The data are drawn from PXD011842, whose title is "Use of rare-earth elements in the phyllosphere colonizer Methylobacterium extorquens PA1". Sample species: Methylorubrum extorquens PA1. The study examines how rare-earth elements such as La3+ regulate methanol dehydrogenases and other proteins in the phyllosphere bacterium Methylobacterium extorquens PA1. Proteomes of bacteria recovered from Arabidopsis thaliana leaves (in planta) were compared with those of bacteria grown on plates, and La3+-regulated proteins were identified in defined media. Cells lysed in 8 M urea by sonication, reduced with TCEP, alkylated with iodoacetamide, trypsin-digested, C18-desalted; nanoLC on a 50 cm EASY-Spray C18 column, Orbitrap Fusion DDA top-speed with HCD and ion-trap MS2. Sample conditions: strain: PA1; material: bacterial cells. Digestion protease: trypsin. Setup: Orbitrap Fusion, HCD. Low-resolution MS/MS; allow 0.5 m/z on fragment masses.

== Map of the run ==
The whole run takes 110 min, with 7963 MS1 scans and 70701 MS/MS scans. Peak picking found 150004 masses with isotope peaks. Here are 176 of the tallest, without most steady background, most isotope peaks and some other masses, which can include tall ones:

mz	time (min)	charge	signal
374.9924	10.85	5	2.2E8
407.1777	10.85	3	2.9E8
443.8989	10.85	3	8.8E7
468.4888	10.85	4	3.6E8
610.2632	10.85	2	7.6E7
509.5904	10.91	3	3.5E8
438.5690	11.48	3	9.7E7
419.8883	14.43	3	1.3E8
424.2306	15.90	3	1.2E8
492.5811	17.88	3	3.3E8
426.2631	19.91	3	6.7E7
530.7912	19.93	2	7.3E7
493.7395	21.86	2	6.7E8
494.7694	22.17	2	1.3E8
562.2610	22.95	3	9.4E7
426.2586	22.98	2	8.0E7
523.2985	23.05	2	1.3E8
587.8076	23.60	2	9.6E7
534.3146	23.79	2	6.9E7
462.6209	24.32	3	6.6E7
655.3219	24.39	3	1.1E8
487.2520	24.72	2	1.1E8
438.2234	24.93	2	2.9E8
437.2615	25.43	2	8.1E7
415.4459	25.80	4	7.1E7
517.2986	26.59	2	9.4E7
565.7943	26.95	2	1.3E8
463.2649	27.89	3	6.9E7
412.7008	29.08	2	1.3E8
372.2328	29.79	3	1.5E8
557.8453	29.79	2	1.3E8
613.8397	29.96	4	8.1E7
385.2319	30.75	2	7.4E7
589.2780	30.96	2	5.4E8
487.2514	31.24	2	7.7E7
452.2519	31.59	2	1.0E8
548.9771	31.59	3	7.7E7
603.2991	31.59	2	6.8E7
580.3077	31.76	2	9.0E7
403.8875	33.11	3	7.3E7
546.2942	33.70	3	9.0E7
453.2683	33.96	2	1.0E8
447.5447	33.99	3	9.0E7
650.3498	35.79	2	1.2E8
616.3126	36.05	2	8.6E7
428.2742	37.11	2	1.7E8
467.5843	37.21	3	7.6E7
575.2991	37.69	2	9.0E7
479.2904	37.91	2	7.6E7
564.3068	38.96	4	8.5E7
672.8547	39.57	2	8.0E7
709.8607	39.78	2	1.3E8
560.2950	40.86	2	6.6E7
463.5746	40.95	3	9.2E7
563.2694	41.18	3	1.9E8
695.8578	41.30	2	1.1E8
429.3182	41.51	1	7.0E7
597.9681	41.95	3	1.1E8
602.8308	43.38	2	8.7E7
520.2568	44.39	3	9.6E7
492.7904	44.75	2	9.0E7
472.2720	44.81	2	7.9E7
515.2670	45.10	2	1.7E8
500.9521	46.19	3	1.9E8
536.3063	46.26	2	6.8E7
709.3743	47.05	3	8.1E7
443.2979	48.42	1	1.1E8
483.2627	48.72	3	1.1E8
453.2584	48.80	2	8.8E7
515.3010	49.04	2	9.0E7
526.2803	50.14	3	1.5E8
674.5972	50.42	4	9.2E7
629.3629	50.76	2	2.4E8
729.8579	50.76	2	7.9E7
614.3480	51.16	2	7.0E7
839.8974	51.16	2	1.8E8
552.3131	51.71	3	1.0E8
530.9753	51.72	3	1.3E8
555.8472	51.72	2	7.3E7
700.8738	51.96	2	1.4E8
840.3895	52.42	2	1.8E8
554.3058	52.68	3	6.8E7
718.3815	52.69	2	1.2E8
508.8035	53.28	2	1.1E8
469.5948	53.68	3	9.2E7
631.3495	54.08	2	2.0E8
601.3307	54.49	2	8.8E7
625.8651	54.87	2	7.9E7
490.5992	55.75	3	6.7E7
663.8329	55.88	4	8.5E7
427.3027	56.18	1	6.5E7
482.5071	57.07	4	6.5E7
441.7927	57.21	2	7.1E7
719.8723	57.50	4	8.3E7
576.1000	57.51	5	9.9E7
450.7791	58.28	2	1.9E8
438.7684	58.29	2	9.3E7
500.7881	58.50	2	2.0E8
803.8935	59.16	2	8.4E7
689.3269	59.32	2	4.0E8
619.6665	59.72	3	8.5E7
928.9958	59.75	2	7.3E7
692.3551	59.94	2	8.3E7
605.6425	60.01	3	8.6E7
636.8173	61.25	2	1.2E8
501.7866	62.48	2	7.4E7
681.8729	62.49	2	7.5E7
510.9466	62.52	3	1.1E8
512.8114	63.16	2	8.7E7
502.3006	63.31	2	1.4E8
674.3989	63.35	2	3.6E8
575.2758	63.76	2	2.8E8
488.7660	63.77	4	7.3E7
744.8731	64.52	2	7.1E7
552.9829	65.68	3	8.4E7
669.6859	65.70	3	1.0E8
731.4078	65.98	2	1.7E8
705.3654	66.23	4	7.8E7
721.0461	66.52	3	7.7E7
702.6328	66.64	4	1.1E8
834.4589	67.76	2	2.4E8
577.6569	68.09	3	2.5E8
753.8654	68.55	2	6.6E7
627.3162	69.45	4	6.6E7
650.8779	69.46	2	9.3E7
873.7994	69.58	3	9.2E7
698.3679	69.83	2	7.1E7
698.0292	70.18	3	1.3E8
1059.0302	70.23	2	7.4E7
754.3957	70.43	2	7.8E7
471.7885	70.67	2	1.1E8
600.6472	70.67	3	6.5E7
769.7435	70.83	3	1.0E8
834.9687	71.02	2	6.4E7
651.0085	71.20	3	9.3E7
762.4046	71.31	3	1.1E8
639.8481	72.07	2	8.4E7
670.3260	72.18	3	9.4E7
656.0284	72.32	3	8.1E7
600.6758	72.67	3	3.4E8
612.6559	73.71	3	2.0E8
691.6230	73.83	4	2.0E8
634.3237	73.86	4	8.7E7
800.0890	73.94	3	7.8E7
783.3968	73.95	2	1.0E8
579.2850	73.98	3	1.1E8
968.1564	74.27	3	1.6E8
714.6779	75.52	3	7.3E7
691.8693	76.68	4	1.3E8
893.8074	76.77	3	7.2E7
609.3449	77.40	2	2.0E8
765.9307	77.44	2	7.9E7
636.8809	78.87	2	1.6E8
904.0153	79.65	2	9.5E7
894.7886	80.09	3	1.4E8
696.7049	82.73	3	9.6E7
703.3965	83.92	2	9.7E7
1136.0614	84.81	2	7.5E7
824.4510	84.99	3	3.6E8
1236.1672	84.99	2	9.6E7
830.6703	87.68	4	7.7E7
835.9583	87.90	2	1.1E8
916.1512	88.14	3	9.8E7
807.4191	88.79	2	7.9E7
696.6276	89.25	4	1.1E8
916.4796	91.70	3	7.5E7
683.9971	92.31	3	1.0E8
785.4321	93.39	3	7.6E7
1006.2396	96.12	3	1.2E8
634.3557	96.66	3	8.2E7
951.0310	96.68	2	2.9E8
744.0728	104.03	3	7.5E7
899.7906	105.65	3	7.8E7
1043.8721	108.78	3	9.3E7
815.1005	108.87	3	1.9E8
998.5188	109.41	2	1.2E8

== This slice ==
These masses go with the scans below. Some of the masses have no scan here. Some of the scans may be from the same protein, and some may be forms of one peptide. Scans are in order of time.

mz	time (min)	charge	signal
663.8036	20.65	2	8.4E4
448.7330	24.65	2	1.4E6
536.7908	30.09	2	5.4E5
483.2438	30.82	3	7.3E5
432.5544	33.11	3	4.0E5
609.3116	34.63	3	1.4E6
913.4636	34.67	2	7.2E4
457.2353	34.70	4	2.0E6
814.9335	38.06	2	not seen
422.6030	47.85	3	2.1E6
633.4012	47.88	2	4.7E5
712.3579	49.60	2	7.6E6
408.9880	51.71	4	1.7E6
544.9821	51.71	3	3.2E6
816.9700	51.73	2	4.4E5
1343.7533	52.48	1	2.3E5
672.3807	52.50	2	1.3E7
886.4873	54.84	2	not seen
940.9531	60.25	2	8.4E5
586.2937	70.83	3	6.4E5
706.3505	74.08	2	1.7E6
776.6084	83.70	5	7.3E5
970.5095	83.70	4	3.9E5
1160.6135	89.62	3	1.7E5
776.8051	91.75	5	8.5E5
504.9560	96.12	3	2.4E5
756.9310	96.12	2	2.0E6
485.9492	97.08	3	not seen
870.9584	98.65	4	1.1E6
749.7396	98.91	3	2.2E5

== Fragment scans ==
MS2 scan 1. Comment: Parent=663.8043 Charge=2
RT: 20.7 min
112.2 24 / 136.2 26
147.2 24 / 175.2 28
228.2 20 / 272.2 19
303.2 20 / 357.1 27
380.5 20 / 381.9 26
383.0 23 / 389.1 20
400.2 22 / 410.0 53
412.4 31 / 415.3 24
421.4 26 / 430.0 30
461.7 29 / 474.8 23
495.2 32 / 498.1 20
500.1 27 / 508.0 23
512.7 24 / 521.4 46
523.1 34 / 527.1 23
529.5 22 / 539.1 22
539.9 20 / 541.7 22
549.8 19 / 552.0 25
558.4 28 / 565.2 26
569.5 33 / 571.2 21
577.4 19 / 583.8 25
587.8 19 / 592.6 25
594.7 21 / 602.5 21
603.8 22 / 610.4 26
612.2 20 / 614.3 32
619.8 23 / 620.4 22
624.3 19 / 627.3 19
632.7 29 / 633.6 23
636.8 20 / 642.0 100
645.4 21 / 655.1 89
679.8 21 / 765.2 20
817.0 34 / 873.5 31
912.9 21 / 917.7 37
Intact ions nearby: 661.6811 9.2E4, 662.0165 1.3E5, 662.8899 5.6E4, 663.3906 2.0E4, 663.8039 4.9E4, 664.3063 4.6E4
Ranked matches: unknown

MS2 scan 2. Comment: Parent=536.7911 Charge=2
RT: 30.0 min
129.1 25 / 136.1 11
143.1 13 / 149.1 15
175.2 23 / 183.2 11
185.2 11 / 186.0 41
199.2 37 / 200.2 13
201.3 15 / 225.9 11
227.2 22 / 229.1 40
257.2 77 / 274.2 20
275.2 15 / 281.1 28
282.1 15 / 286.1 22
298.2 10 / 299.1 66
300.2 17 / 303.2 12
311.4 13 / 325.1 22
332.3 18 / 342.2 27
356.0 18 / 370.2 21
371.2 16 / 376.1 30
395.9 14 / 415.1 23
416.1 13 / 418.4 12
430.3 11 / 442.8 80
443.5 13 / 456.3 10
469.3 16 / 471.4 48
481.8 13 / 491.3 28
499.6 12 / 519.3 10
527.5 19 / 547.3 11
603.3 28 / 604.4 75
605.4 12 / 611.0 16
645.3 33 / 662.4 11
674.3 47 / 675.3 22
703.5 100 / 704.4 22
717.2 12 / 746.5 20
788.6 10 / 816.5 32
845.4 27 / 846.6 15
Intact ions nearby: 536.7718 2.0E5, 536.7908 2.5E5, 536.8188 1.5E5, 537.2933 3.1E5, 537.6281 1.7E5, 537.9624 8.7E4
Ranked matches: {"AGGAIVIDNSR": 0.99}
Labelled peaks:
b2 129.1
y1 175.2
b3 186.0
b4 257.2
b5 370.2
b6 469.3
y4 491.3
y5 604.4
y5 13C 605.4
y6 703.5
y6 13C 704.4
y7 816.5

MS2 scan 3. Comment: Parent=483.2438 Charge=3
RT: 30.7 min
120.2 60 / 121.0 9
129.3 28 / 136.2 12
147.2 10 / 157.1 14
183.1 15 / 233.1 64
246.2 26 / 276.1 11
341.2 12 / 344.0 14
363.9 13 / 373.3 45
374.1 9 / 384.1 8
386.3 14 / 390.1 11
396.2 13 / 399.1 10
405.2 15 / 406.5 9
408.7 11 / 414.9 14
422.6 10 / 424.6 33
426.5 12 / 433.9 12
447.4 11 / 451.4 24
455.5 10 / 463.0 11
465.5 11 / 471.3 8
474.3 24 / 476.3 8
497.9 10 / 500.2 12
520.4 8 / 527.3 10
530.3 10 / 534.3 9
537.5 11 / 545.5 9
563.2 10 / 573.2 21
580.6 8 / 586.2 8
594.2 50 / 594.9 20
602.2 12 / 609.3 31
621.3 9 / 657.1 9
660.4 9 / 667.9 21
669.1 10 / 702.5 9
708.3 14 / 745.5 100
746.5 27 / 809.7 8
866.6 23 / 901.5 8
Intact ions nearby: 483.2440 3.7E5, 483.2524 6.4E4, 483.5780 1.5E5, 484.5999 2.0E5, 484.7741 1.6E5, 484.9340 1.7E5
Ranked matches: {"LFNGDGVPKDETR": 0.99}
Labelled peaks:
Imm-F 120.2
y1-H2O 157.1
a2 233.1
y2 276.1
y6++ 373.3
y3 405.2
y8++ 451.4
y10++ 537.5
y11++ 594.2
y12++ 667.9
y6 745.5
y6 13C 746.5
y8 901.5

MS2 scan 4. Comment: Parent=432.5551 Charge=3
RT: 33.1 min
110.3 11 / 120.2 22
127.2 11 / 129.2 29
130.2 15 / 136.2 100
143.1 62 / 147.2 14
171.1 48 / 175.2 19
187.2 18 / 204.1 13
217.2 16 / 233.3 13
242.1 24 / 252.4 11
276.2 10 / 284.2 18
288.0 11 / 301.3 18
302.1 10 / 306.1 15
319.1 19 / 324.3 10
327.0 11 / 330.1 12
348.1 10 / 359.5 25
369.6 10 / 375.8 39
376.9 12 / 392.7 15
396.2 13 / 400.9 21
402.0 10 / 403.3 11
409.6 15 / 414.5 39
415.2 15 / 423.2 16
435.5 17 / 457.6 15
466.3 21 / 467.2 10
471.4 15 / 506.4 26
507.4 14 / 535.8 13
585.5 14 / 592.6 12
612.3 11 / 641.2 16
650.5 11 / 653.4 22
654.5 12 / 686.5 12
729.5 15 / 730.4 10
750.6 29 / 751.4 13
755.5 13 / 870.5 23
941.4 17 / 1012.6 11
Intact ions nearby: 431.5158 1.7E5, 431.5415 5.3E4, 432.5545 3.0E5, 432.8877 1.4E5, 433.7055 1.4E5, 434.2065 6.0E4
Ranked matches: {"IGLAADNGNWHK": 0.99}
Labelled peaks:
a2 143.1
y1 147.2
b2 171.1
y2 or b3 284.2
y10+++ 375.8
y8++ 471.4
y5 641.2
y6 755.5
y7 870.5
y8 941.4
b10 or y9 1012.6

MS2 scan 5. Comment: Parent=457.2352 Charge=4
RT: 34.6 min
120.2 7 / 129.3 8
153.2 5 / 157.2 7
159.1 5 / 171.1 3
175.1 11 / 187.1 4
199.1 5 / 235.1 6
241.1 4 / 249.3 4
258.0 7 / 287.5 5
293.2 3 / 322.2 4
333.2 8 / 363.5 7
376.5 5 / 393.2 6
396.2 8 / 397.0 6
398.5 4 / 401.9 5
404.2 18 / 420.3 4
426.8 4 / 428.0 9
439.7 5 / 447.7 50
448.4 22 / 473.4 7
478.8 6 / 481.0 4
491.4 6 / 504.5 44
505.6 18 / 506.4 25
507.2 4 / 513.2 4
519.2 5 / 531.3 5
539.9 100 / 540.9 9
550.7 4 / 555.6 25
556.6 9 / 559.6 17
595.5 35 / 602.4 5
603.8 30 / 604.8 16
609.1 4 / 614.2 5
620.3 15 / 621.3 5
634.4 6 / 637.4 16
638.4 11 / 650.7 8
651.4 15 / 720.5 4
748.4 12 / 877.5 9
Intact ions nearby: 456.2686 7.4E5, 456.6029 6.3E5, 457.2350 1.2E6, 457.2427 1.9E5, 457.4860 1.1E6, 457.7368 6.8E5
Ranked matches: {"KGFASEQAISREEAFR": 0.99}
Labelled peaks:
Imm-F 120.2
y1 175.1
y2 322.2
b3 333.2
y3 393.2
b4 404.2
y7++ 447.7
b5 491.4
y8++ 504.5
y9++ 539.9
b6-H2O 602.4
y10++ 603.8
b6 620.3
b6 13C 621.3
y5 651.4
b7 748.4

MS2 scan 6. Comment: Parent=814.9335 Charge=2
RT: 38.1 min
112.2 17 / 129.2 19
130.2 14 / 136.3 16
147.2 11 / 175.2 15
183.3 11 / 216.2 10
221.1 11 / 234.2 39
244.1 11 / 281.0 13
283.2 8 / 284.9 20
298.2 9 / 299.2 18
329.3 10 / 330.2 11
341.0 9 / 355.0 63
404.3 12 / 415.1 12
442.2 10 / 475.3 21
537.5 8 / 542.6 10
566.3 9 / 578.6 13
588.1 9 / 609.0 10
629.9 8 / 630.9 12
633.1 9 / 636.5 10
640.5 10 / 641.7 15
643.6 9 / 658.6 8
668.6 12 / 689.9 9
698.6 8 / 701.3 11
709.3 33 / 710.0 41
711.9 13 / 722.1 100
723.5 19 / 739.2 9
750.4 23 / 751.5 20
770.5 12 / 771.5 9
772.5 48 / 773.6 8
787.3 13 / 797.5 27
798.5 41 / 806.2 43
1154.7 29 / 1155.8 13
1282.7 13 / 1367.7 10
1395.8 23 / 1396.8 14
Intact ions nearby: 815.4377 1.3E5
Ranked matches: {"ADVTNLRSPAEAGLSK": 0.99}
Labelled peaks:
y1 147.2
y2-H2O 216.2
y2 234.2
y3-NH3 330.2
y4 404.3
y5 475.3
y14++ 722.1
b7 770.5
y8 772.5
y8 13C 773.6
precursor-H2O++ 806.2
b11 1154.7
b11 13C 1155.8
b13 1282.7
b14 1395.8
b14 13C 1396.8

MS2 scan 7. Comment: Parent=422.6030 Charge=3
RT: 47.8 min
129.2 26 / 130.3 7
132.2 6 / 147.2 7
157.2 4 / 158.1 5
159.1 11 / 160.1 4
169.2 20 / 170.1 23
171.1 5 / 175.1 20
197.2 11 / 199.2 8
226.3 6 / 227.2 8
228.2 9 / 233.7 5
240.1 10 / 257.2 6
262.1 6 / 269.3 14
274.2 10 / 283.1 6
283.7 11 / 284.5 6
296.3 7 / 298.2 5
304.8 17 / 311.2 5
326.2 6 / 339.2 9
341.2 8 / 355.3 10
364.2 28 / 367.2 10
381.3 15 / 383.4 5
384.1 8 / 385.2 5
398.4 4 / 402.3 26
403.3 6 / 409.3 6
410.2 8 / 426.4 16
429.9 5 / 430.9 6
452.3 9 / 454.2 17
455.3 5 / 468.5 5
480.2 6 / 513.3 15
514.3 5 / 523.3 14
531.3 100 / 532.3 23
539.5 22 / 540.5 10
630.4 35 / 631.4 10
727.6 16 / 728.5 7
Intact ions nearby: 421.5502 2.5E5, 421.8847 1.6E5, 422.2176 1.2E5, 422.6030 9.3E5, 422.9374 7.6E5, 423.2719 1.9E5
Ranked matches: {"LKLLAPVEQVR": 0.99}
Labelled peaks:
y1-H2O 157.2
y1-NH3 158.1
y1 175.1
y2 274.2
b3 355.3
y6++ 364.2
y3 402.3
y3 13C 403.3
y4-H2O or y9++ 513.3
y4 531.3
y4 13C 532.3
b5 539.5
b5 13C 540.5
y5 630.4
y5 13C 631.4

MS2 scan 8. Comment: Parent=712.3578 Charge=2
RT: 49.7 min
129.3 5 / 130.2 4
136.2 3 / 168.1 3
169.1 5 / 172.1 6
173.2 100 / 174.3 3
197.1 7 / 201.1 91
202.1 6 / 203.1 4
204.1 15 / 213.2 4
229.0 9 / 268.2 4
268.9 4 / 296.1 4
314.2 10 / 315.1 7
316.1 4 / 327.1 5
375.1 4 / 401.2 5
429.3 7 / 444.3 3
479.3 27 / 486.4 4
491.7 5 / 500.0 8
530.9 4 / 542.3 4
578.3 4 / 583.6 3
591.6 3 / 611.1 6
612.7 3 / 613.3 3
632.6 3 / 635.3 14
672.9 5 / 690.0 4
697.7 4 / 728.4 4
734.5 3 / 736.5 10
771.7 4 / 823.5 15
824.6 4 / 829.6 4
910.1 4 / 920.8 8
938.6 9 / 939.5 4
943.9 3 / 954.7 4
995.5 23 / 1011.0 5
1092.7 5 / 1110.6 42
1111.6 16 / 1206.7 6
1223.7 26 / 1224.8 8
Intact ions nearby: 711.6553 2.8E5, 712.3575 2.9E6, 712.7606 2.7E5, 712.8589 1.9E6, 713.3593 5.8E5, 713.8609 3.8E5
Ranked matches: {"TVIDGDSTGVFQGK": 0.99}
Labelled peaks:
a2 173.2
b2 201.1
y2 204.1
b3-H2O 296.1
b3 314.2
a4 401.2
b4 429.3
y4 479.3
b5 486.4
y5 578.3
y6 635.3
y7 736.5
y8 823.5
y8 13C 824.6
y9 938.6
y9 13C 939.5
y10 995.5
y11 1110.6
y11 13C 1111.6
y12-NH3 1206.7
y12 1223.7
y12 13C 1224.8

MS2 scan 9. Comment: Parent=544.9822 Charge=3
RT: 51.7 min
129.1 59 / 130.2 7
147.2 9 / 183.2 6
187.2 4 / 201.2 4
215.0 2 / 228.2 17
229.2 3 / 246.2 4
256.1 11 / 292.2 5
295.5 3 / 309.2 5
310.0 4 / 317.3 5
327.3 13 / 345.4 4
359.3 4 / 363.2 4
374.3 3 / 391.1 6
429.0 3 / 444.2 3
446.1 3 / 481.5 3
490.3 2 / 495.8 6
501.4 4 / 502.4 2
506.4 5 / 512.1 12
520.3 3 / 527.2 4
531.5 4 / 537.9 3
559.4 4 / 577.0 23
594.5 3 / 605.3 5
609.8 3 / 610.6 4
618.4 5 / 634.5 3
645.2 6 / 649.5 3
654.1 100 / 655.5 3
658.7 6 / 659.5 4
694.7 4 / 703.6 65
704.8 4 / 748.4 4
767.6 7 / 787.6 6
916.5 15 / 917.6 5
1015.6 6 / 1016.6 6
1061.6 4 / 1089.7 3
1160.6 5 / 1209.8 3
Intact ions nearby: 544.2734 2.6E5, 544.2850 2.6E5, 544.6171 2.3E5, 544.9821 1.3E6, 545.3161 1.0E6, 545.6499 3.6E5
Ranked matches: {"VKVPGHVEEVLEAVK": 0.99}
Labelled peaks:
y1-H2O 129.1
y1 147.2
b2 228.2
y2 246.2
y3 317.3
b3 327.3
y14+++ 512.1
b10++ 537.9
y5 559.4
y10++ 577.0
b11++ 594.5
y11++ 605.3
b6 618.4
y12++ 654.1
y13++ 703.6
y14++ 767.6
y7 787.6
y8 916.5
y8 13C 917.6
y9 1015.6
y11 1209.8

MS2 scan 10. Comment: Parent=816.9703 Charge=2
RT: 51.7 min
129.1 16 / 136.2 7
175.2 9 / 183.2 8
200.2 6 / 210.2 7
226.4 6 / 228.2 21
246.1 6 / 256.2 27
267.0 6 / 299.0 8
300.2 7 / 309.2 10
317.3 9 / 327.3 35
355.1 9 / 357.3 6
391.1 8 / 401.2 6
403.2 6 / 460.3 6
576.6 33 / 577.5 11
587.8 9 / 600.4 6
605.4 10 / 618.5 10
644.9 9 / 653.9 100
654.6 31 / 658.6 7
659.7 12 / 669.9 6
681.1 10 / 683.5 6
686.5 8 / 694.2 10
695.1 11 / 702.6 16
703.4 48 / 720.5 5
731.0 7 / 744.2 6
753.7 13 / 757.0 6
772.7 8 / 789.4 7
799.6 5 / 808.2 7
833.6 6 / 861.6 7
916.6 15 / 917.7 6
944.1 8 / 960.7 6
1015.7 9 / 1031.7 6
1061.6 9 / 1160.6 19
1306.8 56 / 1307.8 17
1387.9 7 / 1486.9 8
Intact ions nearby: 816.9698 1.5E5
Same neutral mass as scan 9, in a different charge state and at about the same time. Shared peaks include scan 9's y2, y3, y8, y9, y10++, y11++, y12++ and y13++.
Ranked matches: {"VKVPGHVEEVLEAVK": 0.99}
Labelled peaks:
y1-H2O 129.1
a2 200.2
b2-H2O 210.2
b2 228.2
y2 246.1
b3-H2O 309.2
y3 317.3
b3 327.3
y10++ 576.6
b6-H2O 600.4
y11++ 605.4
b6 618.5
y12-H2O++ 644.9
y12++ 653.9
y6 658.6
y13++ 703.4
precursor-H2O++ 808.2
y8 916.6
y8 13C 917.7
y9 1015.7
y12 1306.8
y12 13C 1307.8
b14 1486.9

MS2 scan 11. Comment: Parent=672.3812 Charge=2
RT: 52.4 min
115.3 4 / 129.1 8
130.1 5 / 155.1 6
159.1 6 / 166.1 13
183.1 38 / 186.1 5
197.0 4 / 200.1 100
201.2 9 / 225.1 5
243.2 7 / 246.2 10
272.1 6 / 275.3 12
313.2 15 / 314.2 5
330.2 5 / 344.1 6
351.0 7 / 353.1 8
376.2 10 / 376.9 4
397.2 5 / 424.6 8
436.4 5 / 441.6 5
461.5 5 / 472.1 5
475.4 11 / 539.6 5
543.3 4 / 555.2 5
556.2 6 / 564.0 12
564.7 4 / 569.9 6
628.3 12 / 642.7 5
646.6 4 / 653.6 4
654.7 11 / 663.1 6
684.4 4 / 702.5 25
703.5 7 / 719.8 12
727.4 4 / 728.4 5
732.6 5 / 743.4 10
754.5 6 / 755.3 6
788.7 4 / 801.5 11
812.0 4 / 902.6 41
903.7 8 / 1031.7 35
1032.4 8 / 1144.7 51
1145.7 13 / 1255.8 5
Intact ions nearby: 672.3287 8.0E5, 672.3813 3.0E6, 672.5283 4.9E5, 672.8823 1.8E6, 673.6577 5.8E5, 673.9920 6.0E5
Ranked matches: {"AQLETVNLVTGAK": 0.99}
Labelled peaks:
y1-H2O 129.1
b2-NH3 183.1
b2 200.1
y3 275.3
b3 313.2
y4 376.2
y5 475.4
b5 543.3
y11-H2O++ 564.0
y7-H2O 684.4
y7 702.5
y7 13C 703.5
a7 728.4
y8 801.5
y9 902.6
y9 13C 903.7
y10 1031.7
y11 1144.7
y11 13C 1145.7
y12-NH3 1255.8

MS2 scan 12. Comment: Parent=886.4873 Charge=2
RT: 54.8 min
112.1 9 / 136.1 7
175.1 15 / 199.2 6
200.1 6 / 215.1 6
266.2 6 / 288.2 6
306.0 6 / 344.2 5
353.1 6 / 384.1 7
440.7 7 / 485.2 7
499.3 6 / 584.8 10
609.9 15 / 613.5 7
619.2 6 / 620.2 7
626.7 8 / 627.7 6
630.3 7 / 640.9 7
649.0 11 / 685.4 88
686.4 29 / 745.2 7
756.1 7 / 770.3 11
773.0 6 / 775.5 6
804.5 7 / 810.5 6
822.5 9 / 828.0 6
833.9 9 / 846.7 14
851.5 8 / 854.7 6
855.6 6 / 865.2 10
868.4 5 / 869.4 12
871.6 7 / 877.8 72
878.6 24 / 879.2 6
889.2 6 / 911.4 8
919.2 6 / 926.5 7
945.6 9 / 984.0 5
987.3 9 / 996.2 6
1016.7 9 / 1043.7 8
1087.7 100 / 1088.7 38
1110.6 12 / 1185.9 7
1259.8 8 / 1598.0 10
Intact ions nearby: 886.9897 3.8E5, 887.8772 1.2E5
Ranked matches: {"LNREGDAAVALSTLSVR": 0.99}
Labelled peaks:
y1 175.1
y3-NH3 344.2
b6 685.4
b6 13C 686.4
y15++ 773.0
y7 775.5
b8-NH3 810.5
y8 846.7
precursor-H2O++ 877.8
b9 926.5
y9 945.6
y10 1016.7
y11 1087.7
y11 13C 1088.7
b11 1110.6
y12-NH3 1185.9
y13 1259.8
b16 1598.0

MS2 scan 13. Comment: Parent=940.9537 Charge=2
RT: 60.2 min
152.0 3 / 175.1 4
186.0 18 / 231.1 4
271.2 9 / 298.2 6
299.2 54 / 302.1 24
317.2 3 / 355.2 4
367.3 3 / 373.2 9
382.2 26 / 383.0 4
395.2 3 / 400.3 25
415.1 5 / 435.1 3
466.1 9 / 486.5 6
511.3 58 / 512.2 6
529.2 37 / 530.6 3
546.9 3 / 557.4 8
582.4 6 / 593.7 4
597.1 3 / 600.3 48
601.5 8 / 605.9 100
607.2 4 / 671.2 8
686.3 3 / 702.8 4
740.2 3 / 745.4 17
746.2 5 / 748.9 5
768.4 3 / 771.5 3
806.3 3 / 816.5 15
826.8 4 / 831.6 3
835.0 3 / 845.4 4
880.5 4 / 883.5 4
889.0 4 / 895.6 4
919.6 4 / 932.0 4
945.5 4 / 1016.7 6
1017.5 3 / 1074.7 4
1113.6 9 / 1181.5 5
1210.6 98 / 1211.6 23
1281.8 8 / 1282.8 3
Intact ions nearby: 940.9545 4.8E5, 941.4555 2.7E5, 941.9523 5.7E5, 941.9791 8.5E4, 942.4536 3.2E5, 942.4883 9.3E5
Ranked matches: {"[+43.0058]-AAITEAAPPAEAPSEDAAR": 0.90}
Labelled peaks:
y1 175.1
b2 186.0
a3 271.2
b3 299.2
y3 317.2
b4-H2O 382.2
b4 400.3
b5-H2O 511.3
b5-H2O 13C 512.2
b5 529.2
y11++ 557.4
b6-H2O 582.4
b6 600.3
b6 13C 601.5
y12++ 605.9
b7 671.2
y7 745.4
b8 768.4
y8 816.5
precursor-H2O++ 932.0
y9 945.5
y10 1016.7
y11 1113.6
y12 1210.6
y12 13C 1211.6
y13 1281.8
y13 13C 1282.8

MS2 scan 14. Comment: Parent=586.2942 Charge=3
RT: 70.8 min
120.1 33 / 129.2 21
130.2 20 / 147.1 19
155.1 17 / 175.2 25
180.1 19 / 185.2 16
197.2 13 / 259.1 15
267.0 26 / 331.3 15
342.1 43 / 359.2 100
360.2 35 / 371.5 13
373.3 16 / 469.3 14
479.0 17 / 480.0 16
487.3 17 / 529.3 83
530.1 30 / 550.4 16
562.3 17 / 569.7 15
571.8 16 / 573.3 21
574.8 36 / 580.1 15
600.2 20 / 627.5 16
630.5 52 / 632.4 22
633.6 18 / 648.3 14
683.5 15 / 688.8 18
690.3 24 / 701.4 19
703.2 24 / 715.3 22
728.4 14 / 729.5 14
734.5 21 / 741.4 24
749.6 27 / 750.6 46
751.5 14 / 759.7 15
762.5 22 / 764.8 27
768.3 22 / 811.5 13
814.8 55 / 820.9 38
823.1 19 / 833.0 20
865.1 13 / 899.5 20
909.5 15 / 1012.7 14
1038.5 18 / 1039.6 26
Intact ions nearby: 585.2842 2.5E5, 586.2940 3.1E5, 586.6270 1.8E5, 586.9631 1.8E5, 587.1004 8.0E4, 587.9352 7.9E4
Ranked matches: {"EEAFRFFEATGLPSR": 0.95}
Labelled peaks:
Imm-F 120.1
y1 175.2
b2 259.1
y3 359.2
y3 13C 360.2
y5 529.3
y5 13C 530.1
y6 630.5
y7 701.4
b6-H2O 762.5
y14++ 814.8

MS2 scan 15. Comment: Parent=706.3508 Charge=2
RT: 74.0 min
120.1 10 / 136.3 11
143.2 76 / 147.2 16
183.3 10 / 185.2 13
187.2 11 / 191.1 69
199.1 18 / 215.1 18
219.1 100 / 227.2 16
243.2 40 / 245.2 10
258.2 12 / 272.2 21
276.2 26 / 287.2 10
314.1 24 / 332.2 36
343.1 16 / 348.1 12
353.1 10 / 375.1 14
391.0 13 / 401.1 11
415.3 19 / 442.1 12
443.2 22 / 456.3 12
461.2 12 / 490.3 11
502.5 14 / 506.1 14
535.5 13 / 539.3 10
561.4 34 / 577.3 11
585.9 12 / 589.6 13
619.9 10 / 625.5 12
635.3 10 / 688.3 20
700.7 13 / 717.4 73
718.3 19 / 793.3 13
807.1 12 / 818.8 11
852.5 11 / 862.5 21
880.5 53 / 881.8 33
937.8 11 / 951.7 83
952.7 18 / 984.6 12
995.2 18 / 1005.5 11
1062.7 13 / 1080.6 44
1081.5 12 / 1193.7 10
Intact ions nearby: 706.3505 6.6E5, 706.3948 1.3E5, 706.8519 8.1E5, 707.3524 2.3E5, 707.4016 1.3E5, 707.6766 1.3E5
Ranked matches: {"SMLEAYGVWVEK": 0.99}
Labelled peaks:
y1 147.2
a2 191.1
b2 219.1
y2-H2O 258.2
y2 276.2
b3-H2O 314.1
b3 332.2
y3 375.1
b4-H2O 443.2
b4 461.2
y4 561.4
y6 717.4
y6 13C 718.3
y7 880.5
y8 951.7
y8 13C 952.7
y9 1080.6
y9 13C 1081.5
y10 1193.7

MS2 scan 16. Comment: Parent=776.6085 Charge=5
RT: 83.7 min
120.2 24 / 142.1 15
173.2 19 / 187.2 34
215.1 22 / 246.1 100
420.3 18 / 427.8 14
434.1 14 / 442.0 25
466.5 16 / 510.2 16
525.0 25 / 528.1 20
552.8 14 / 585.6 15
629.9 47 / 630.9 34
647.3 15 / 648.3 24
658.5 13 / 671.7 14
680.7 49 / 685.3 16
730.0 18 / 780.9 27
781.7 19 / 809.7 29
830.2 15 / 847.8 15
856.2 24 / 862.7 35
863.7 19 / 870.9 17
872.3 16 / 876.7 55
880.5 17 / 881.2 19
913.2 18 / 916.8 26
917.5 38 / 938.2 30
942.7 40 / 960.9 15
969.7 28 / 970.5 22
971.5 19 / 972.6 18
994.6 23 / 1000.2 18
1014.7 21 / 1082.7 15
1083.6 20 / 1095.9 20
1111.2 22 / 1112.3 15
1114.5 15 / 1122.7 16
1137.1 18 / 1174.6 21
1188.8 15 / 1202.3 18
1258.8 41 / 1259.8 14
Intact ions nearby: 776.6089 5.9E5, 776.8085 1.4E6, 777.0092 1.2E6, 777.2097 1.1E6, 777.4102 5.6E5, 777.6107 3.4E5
Ranked matches: {"LTFVNGHLVASLSDLDRVPEGVTVTPLNEAMGKGDAR": 0.90}
Labelled peaks:
Imm-F 120.2
a2 187.2
b2 215.1
y2 246.1
b8++ 442.0
y10++ 525.0
y12++ 629.9
y19+++ 648.3
y14++ 730.0
y24+++ 847.8
y25+++ 876.7
b18++ 969.7
b20++ 1082.7
b21++ 1111.2
b23-H2O++ 1202.3
y12 1258.8
y12 13C 1259.8

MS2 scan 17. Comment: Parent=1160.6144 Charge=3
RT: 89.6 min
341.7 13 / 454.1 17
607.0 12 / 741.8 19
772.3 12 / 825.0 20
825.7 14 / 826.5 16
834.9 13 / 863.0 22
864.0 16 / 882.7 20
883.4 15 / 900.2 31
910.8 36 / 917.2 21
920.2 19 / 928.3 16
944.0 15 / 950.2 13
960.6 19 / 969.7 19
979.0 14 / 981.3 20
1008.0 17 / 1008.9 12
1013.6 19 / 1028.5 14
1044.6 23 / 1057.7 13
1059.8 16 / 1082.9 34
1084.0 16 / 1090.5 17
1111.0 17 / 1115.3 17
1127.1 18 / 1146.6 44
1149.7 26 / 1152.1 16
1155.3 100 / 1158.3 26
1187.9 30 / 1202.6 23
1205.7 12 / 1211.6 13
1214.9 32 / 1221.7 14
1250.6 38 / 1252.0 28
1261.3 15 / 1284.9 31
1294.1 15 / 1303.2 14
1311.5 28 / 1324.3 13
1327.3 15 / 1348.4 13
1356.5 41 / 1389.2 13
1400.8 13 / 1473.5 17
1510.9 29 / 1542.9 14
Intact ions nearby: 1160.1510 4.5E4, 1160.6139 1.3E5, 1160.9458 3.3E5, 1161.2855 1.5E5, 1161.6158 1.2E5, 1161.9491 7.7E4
Compared with scan 16, the neutral mass is about 399.18 Da lighter. The peaks in common include that scan's b18++, b20++ and b21++.
Ranked matches: {"LTFVNGHLVASLSDLDRVPEGVTVTPLNEAMGK": 0.90}
Labelled peaks:
b17++ 920.2
y9 or b18-H2O++ 960.6
b18++ 969.7
y19++ 1013.6
y10 1059.8
b20++ 1082.9
b21++ 1111.0
b23++ 1211.6
y23++ 1214.9
y24++ 1250.6
b25++ 1311.5
y26++ 1356.5
b28++ 1473.5
y15 1542.9

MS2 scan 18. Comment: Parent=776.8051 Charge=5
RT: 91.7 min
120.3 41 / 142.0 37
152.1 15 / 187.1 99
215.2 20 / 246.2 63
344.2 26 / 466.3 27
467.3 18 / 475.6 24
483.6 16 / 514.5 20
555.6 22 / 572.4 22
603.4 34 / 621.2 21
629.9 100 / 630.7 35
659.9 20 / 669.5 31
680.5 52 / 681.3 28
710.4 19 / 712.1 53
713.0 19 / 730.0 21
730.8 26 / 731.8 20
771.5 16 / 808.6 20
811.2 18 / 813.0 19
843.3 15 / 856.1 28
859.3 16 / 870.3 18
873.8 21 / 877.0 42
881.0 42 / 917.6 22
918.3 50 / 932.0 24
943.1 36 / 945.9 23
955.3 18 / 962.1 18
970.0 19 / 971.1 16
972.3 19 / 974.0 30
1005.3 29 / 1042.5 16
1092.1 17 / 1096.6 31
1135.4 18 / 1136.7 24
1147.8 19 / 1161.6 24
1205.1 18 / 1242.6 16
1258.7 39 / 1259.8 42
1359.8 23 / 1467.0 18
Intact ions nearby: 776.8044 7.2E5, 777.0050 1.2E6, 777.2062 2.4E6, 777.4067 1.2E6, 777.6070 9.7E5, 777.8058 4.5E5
Against scan 16, the neutral mass is about 0.98 Da heavier. Recurring here: scan 16's b2, b18++, y2, y12, y12++ and y14++.
Ranked matches: {"LTFVN[+0.9840]GHLVASLSDLDRVPEGVTVTPLNEAMGKGDAR": 0.65}
Labelled peaks:
Imm-F 120.3
a2 187.1
b2 215.2
y2 246.2
b3-H2O or y3-NH3 344.2
y6 603.4
y12++ 629.9
y13++ 680.5
y14++ 730.0
b18++ 970.0
y22-H2O++ 1147.8
y11 1161.6
y12 1258.7
y13 1359.8

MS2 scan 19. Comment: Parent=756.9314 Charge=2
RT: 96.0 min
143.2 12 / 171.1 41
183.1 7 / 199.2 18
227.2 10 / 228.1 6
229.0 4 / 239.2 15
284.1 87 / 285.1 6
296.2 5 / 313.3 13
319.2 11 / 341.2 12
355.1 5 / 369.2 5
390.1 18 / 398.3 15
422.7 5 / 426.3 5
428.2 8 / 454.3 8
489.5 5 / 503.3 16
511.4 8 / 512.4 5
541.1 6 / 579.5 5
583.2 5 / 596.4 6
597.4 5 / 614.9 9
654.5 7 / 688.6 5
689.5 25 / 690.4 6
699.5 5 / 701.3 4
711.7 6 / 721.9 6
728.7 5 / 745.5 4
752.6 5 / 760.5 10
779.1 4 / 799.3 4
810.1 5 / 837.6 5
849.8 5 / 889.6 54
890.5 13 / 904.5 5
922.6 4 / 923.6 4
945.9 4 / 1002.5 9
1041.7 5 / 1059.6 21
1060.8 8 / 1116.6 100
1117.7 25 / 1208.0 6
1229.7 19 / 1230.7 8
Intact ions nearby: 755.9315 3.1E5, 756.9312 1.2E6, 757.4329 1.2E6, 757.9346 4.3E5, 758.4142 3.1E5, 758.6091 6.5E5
Ranked matches: {"AVLIGGIEAWLASRG": 0.99}
Labelled peaks:
a2 143.2
b2 171.1
b3 284.1
y3 319.2
a4 369.2
y4 390.1
a5 426.3
b5 454.3
y5 503.3
b6 511.4
a7 596.4
y6 689.5
y6 13C 690.4
y7 760.5
y8 889.6
y8 13C 890.5
y9 1002.5
y10-H2O 1041.7
y10 1059.6
y10 13C 1060.8
y11 1116.6
y11 13C 1117.7
y12 1229.7
y12 13C 1230.7

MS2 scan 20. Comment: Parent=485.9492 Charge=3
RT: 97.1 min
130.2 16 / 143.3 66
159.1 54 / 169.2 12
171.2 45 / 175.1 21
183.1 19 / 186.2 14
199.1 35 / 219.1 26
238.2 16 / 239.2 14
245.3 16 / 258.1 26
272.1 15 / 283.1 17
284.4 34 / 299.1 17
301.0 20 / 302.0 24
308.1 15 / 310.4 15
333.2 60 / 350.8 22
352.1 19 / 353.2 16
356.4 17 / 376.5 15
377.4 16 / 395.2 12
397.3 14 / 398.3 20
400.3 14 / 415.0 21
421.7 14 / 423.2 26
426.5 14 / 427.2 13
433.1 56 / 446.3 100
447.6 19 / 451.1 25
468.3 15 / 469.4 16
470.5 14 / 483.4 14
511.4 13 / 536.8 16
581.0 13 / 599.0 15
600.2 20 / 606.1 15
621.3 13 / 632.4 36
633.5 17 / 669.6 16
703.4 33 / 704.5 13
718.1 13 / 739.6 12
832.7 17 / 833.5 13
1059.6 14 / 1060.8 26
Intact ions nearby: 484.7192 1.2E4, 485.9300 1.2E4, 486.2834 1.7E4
Against scan 19, the neutral mass is about 57.02 Da lighter. The peaks in common include scan 19's b2, b3 and b6. Moved by the same mass: that scan's b5 to 397.3 (b4 here), y4 to 333.2 (y3 here), y5 to 446.3 (y4 here), y6 to 632.4 (y5 here), y7 to 703.4 (y6 here).
Ranked matches: {"AVLIGGIEAWLASR": 0.99}
Labelled peaks:
a2 143.3
Imm-W 159.1
b2 171.2
y1 175.1
b4++ 199.1
b3 284.4
y3 333.2
b8++ 377.4
b4 397.3
y4 446.3
a6 483.4
b6 511.4
y5 632.4
y5 13C 633.5
y6 703.4
y6 13C 704.5
y10 1059.6

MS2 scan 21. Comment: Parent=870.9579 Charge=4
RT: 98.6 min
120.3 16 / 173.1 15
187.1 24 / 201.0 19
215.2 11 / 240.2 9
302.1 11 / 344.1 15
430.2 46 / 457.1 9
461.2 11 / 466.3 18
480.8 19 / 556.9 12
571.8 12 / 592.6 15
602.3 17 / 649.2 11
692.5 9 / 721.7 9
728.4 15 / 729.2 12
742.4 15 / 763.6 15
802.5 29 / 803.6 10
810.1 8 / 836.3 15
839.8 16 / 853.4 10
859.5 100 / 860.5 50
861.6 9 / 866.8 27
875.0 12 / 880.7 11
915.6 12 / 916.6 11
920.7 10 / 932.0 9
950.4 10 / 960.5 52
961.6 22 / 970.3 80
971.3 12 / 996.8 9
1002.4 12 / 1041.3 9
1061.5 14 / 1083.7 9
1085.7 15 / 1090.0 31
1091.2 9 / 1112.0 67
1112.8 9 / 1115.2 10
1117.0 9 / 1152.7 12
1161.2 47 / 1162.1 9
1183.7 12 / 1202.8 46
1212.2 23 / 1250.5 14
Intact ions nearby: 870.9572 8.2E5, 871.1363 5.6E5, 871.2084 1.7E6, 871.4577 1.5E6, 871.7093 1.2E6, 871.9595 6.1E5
Ranked matches: {"LTFVN[+0.9840]GHLVASLSDLDRVPEGVTVTPLNEAMGK": 0.40}
Labelled peaks:
Imm-F 120.3
a2 or y2-NH3 187.1
b2 215.2
y8++ 430.2
b4 461.2
y9++ 480.8
y6 649.2
b14++ 728.4
a7 742.4
y8 859.5
y8 13C 860.5
b25+++ 875.0
b17++ 920.7
y27+++ 950.4
y9 960.5
y9 13C 961.6
b18++ 970.3
y31+++ 1090.0
b21++ 1112.0
b22++ 1161.2
b23-H2O++ 1202.8
y24++ 1250.5

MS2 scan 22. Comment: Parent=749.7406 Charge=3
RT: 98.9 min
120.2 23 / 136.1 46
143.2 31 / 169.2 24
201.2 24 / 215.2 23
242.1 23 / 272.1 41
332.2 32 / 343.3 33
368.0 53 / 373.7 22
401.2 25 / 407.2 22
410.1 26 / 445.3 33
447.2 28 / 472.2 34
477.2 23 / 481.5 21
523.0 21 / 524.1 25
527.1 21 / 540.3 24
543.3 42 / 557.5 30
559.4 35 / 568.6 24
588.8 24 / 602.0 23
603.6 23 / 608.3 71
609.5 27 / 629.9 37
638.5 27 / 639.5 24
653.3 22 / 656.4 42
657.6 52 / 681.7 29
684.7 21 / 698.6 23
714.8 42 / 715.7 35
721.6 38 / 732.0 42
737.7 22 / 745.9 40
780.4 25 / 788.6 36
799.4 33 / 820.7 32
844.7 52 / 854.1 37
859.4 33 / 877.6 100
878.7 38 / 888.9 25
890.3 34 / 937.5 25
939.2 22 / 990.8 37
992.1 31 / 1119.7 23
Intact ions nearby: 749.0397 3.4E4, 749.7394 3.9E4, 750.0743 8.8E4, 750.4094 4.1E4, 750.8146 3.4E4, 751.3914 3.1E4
Ranked matches: {"AAAEAEIPAAQYALGVLYLQGK": 0.99}
Labelled peaks:
Imm-Y 136.1
b2 143.2
y3 332.2
b4 343.3
y4 445.3
b6 543.3
y5 608.3
y5 13C 609.5
b7-H2O 638.5
b7 656.4
b15++ 714.8
y6 721.6
b17++ or y7 820.7
y8 877.6
y8 13C 878.7
y9 990.8

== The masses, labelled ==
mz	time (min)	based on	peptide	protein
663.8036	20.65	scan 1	unknown	-
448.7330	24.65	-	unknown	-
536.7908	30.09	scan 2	AGGAIVIDNSR	Glutathione-dependent formaldehyde dehydrogenase (A0A1S1P5N7)
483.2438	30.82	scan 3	LFNGDGVPKDETR	Sel1 repeat family protein (A0AAX3WPY2)
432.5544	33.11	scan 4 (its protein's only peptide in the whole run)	IGLAADNGNWHK	Conserved protein (Orf5) involved in biosynthesis of tetrahydromethanopterin (A0A2N9ATR9) (rests on one peptide)
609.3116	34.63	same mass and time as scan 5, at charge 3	KGFASEQAISREEAFR	SufD family Fe-S cluster assembly protein (A0AAX3WF51)
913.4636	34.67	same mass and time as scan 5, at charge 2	KGFASEQAISREEAFR	SufD family Fe-S cluster assembly protein (A0AAX3WF51)
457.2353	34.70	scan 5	KGFASEQAISREEAFR	SufD family Fe-S cluster assembly protein (A0AAX3WF51)
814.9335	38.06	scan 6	ADVTNLRSPAEAGLSK	SufD family Fe-S cluster assembly protein (A0AAX3WF51)
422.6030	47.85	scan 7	LKLLAPVEQVR	SufD family Fe-S cluster assembly protein (A0AAX3WF51)
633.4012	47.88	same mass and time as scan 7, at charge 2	LKLLAPVEQVR	SufD family Fe-S cluster assembly protein (A0AAX3WF51)
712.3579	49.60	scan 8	TVIDGDSTGVFQGK	SufD family Fe-S cluster assembly protein (A0AAX3WF51)
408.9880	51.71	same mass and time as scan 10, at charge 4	VKVPGHVEEVLEAVK	thioredoxin-dependent peroxiredoxin (A0AAX3W9H2)
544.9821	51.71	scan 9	VKVPGHVEEVLEAVK	thioredoxin-dependent peroxiredoxin (A0AAX3W9H2)
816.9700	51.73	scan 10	VKVPGHVEEVLEAVK	thioredoxin-dependent peroxiredoxin (A0AAX3W9H2)
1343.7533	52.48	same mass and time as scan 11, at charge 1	AQLETVNLVTGAK	SufD family Fe-S cluster assembly protein (A0AAX3WF51)
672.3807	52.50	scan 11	AQLETVNLVTGAK	SufD family Fe-S cluster assembly protein (A0AAX3WF51)
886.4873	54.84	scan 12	LNREGDAAVALSTLSVR	SufD family Fe-S cluster assembly protein (A0AAX3WF51)
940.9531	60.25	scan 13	[+43.0058]-AAITEAAPPAEAPSEDAAR	SufD family Fe-S cluster assembly protein (A0AAX3WF51)
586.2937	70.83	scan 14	EEAFRFFEATGLPSR	SufD family Fe-S cluster assembly protein (A0AAX3WF51)
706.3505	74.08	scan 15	SMLEAYGVWVEK	thioredoxin-dependent peroxiredoxin (A0AAX3W9H2)
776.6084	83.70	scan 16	LTFVNGHLVASLSDLDRVPEGVTVTPLNEAMGKGDAR	SufD family Fe-S cluster assembly protein (A0AAX3WF51)
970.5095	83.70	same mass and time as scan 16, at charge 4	LTFVNGHLVASLSDLDRVPEGVTVTPLNEAMGKGDAR	SufD family Fe-S cluster assembly protein (A0AAX3WF51)
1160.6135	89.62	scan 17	LTFVNGHLVASLSDLDRVPEGVTVTPLNEAMGK	SufD family Fe-S cluster assembly protein (A0AAX3WF51)
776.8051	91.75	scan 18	LTFVN[+0.9840]GHLVASLSDLDRVPEGVTVTPLNEAMGKGDAR (uncertain)	SufD family Fe-S cluster assembly protein (A0AAX3WF51), if the peptide is right
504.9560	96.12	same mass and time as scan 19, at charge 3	AVLIGGIEAWLASRG	SufD family Fe-S cluster assembly protein (A0AAX3WF51)
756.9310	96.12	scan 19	AVLIGGIEAWLASRG	SufD family Fe-S cluster assembly protein (A0AAX3WF51)
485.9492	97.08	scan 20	AVLIGGIEAWLASR	SufD family Fe-S cluster assembly protein (A0AAX3WF51)
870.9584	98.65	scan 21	LTFVN[+0.9840]GHLVASLSDLDRVPEGVTVTPLNEAMGK (only a guess)	SufD family Fe-S cluster assembly protein (A0AAX3WF51), if the peptide is right
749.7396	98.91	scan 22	AAAEAEIPAAQYALGVLYLQGK	Sel1 repeat family protein (A0AAX3WPY2)

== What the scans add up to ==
- Scans 3 and 22: 2 peptides of Sel1 repeat family protein (KEC54_13315, A0AAX3WPY2, Methylorubrum extorquens). These scans cover residues 236-257 and 289-301 of its 382 residues.
- Scans 5, 6, 7, 8, 11, 12, 13, 14, 16, 17, 19 and 20: 12 peptides of SufD family Fe-S cluster assembly protein (KEC54_22400, A0AAX3WF51, Methylorubrum extorquens). These scans cover residues 2-17, 24-49, 61-79, 96-143, 236-252, 257-269, 321-334 and 426-440 of its 440 residues. Scans 18 and 21 may belong here too.
- Scans 9, 10 and 15: 2 peptides of thioredoxin-dependent peroxiredoxin (KEC54_16610, A0AAX3W9H2, Methylorubrum extorquens). These scans cover residues 97-108 and 138-152 of its 155 residues.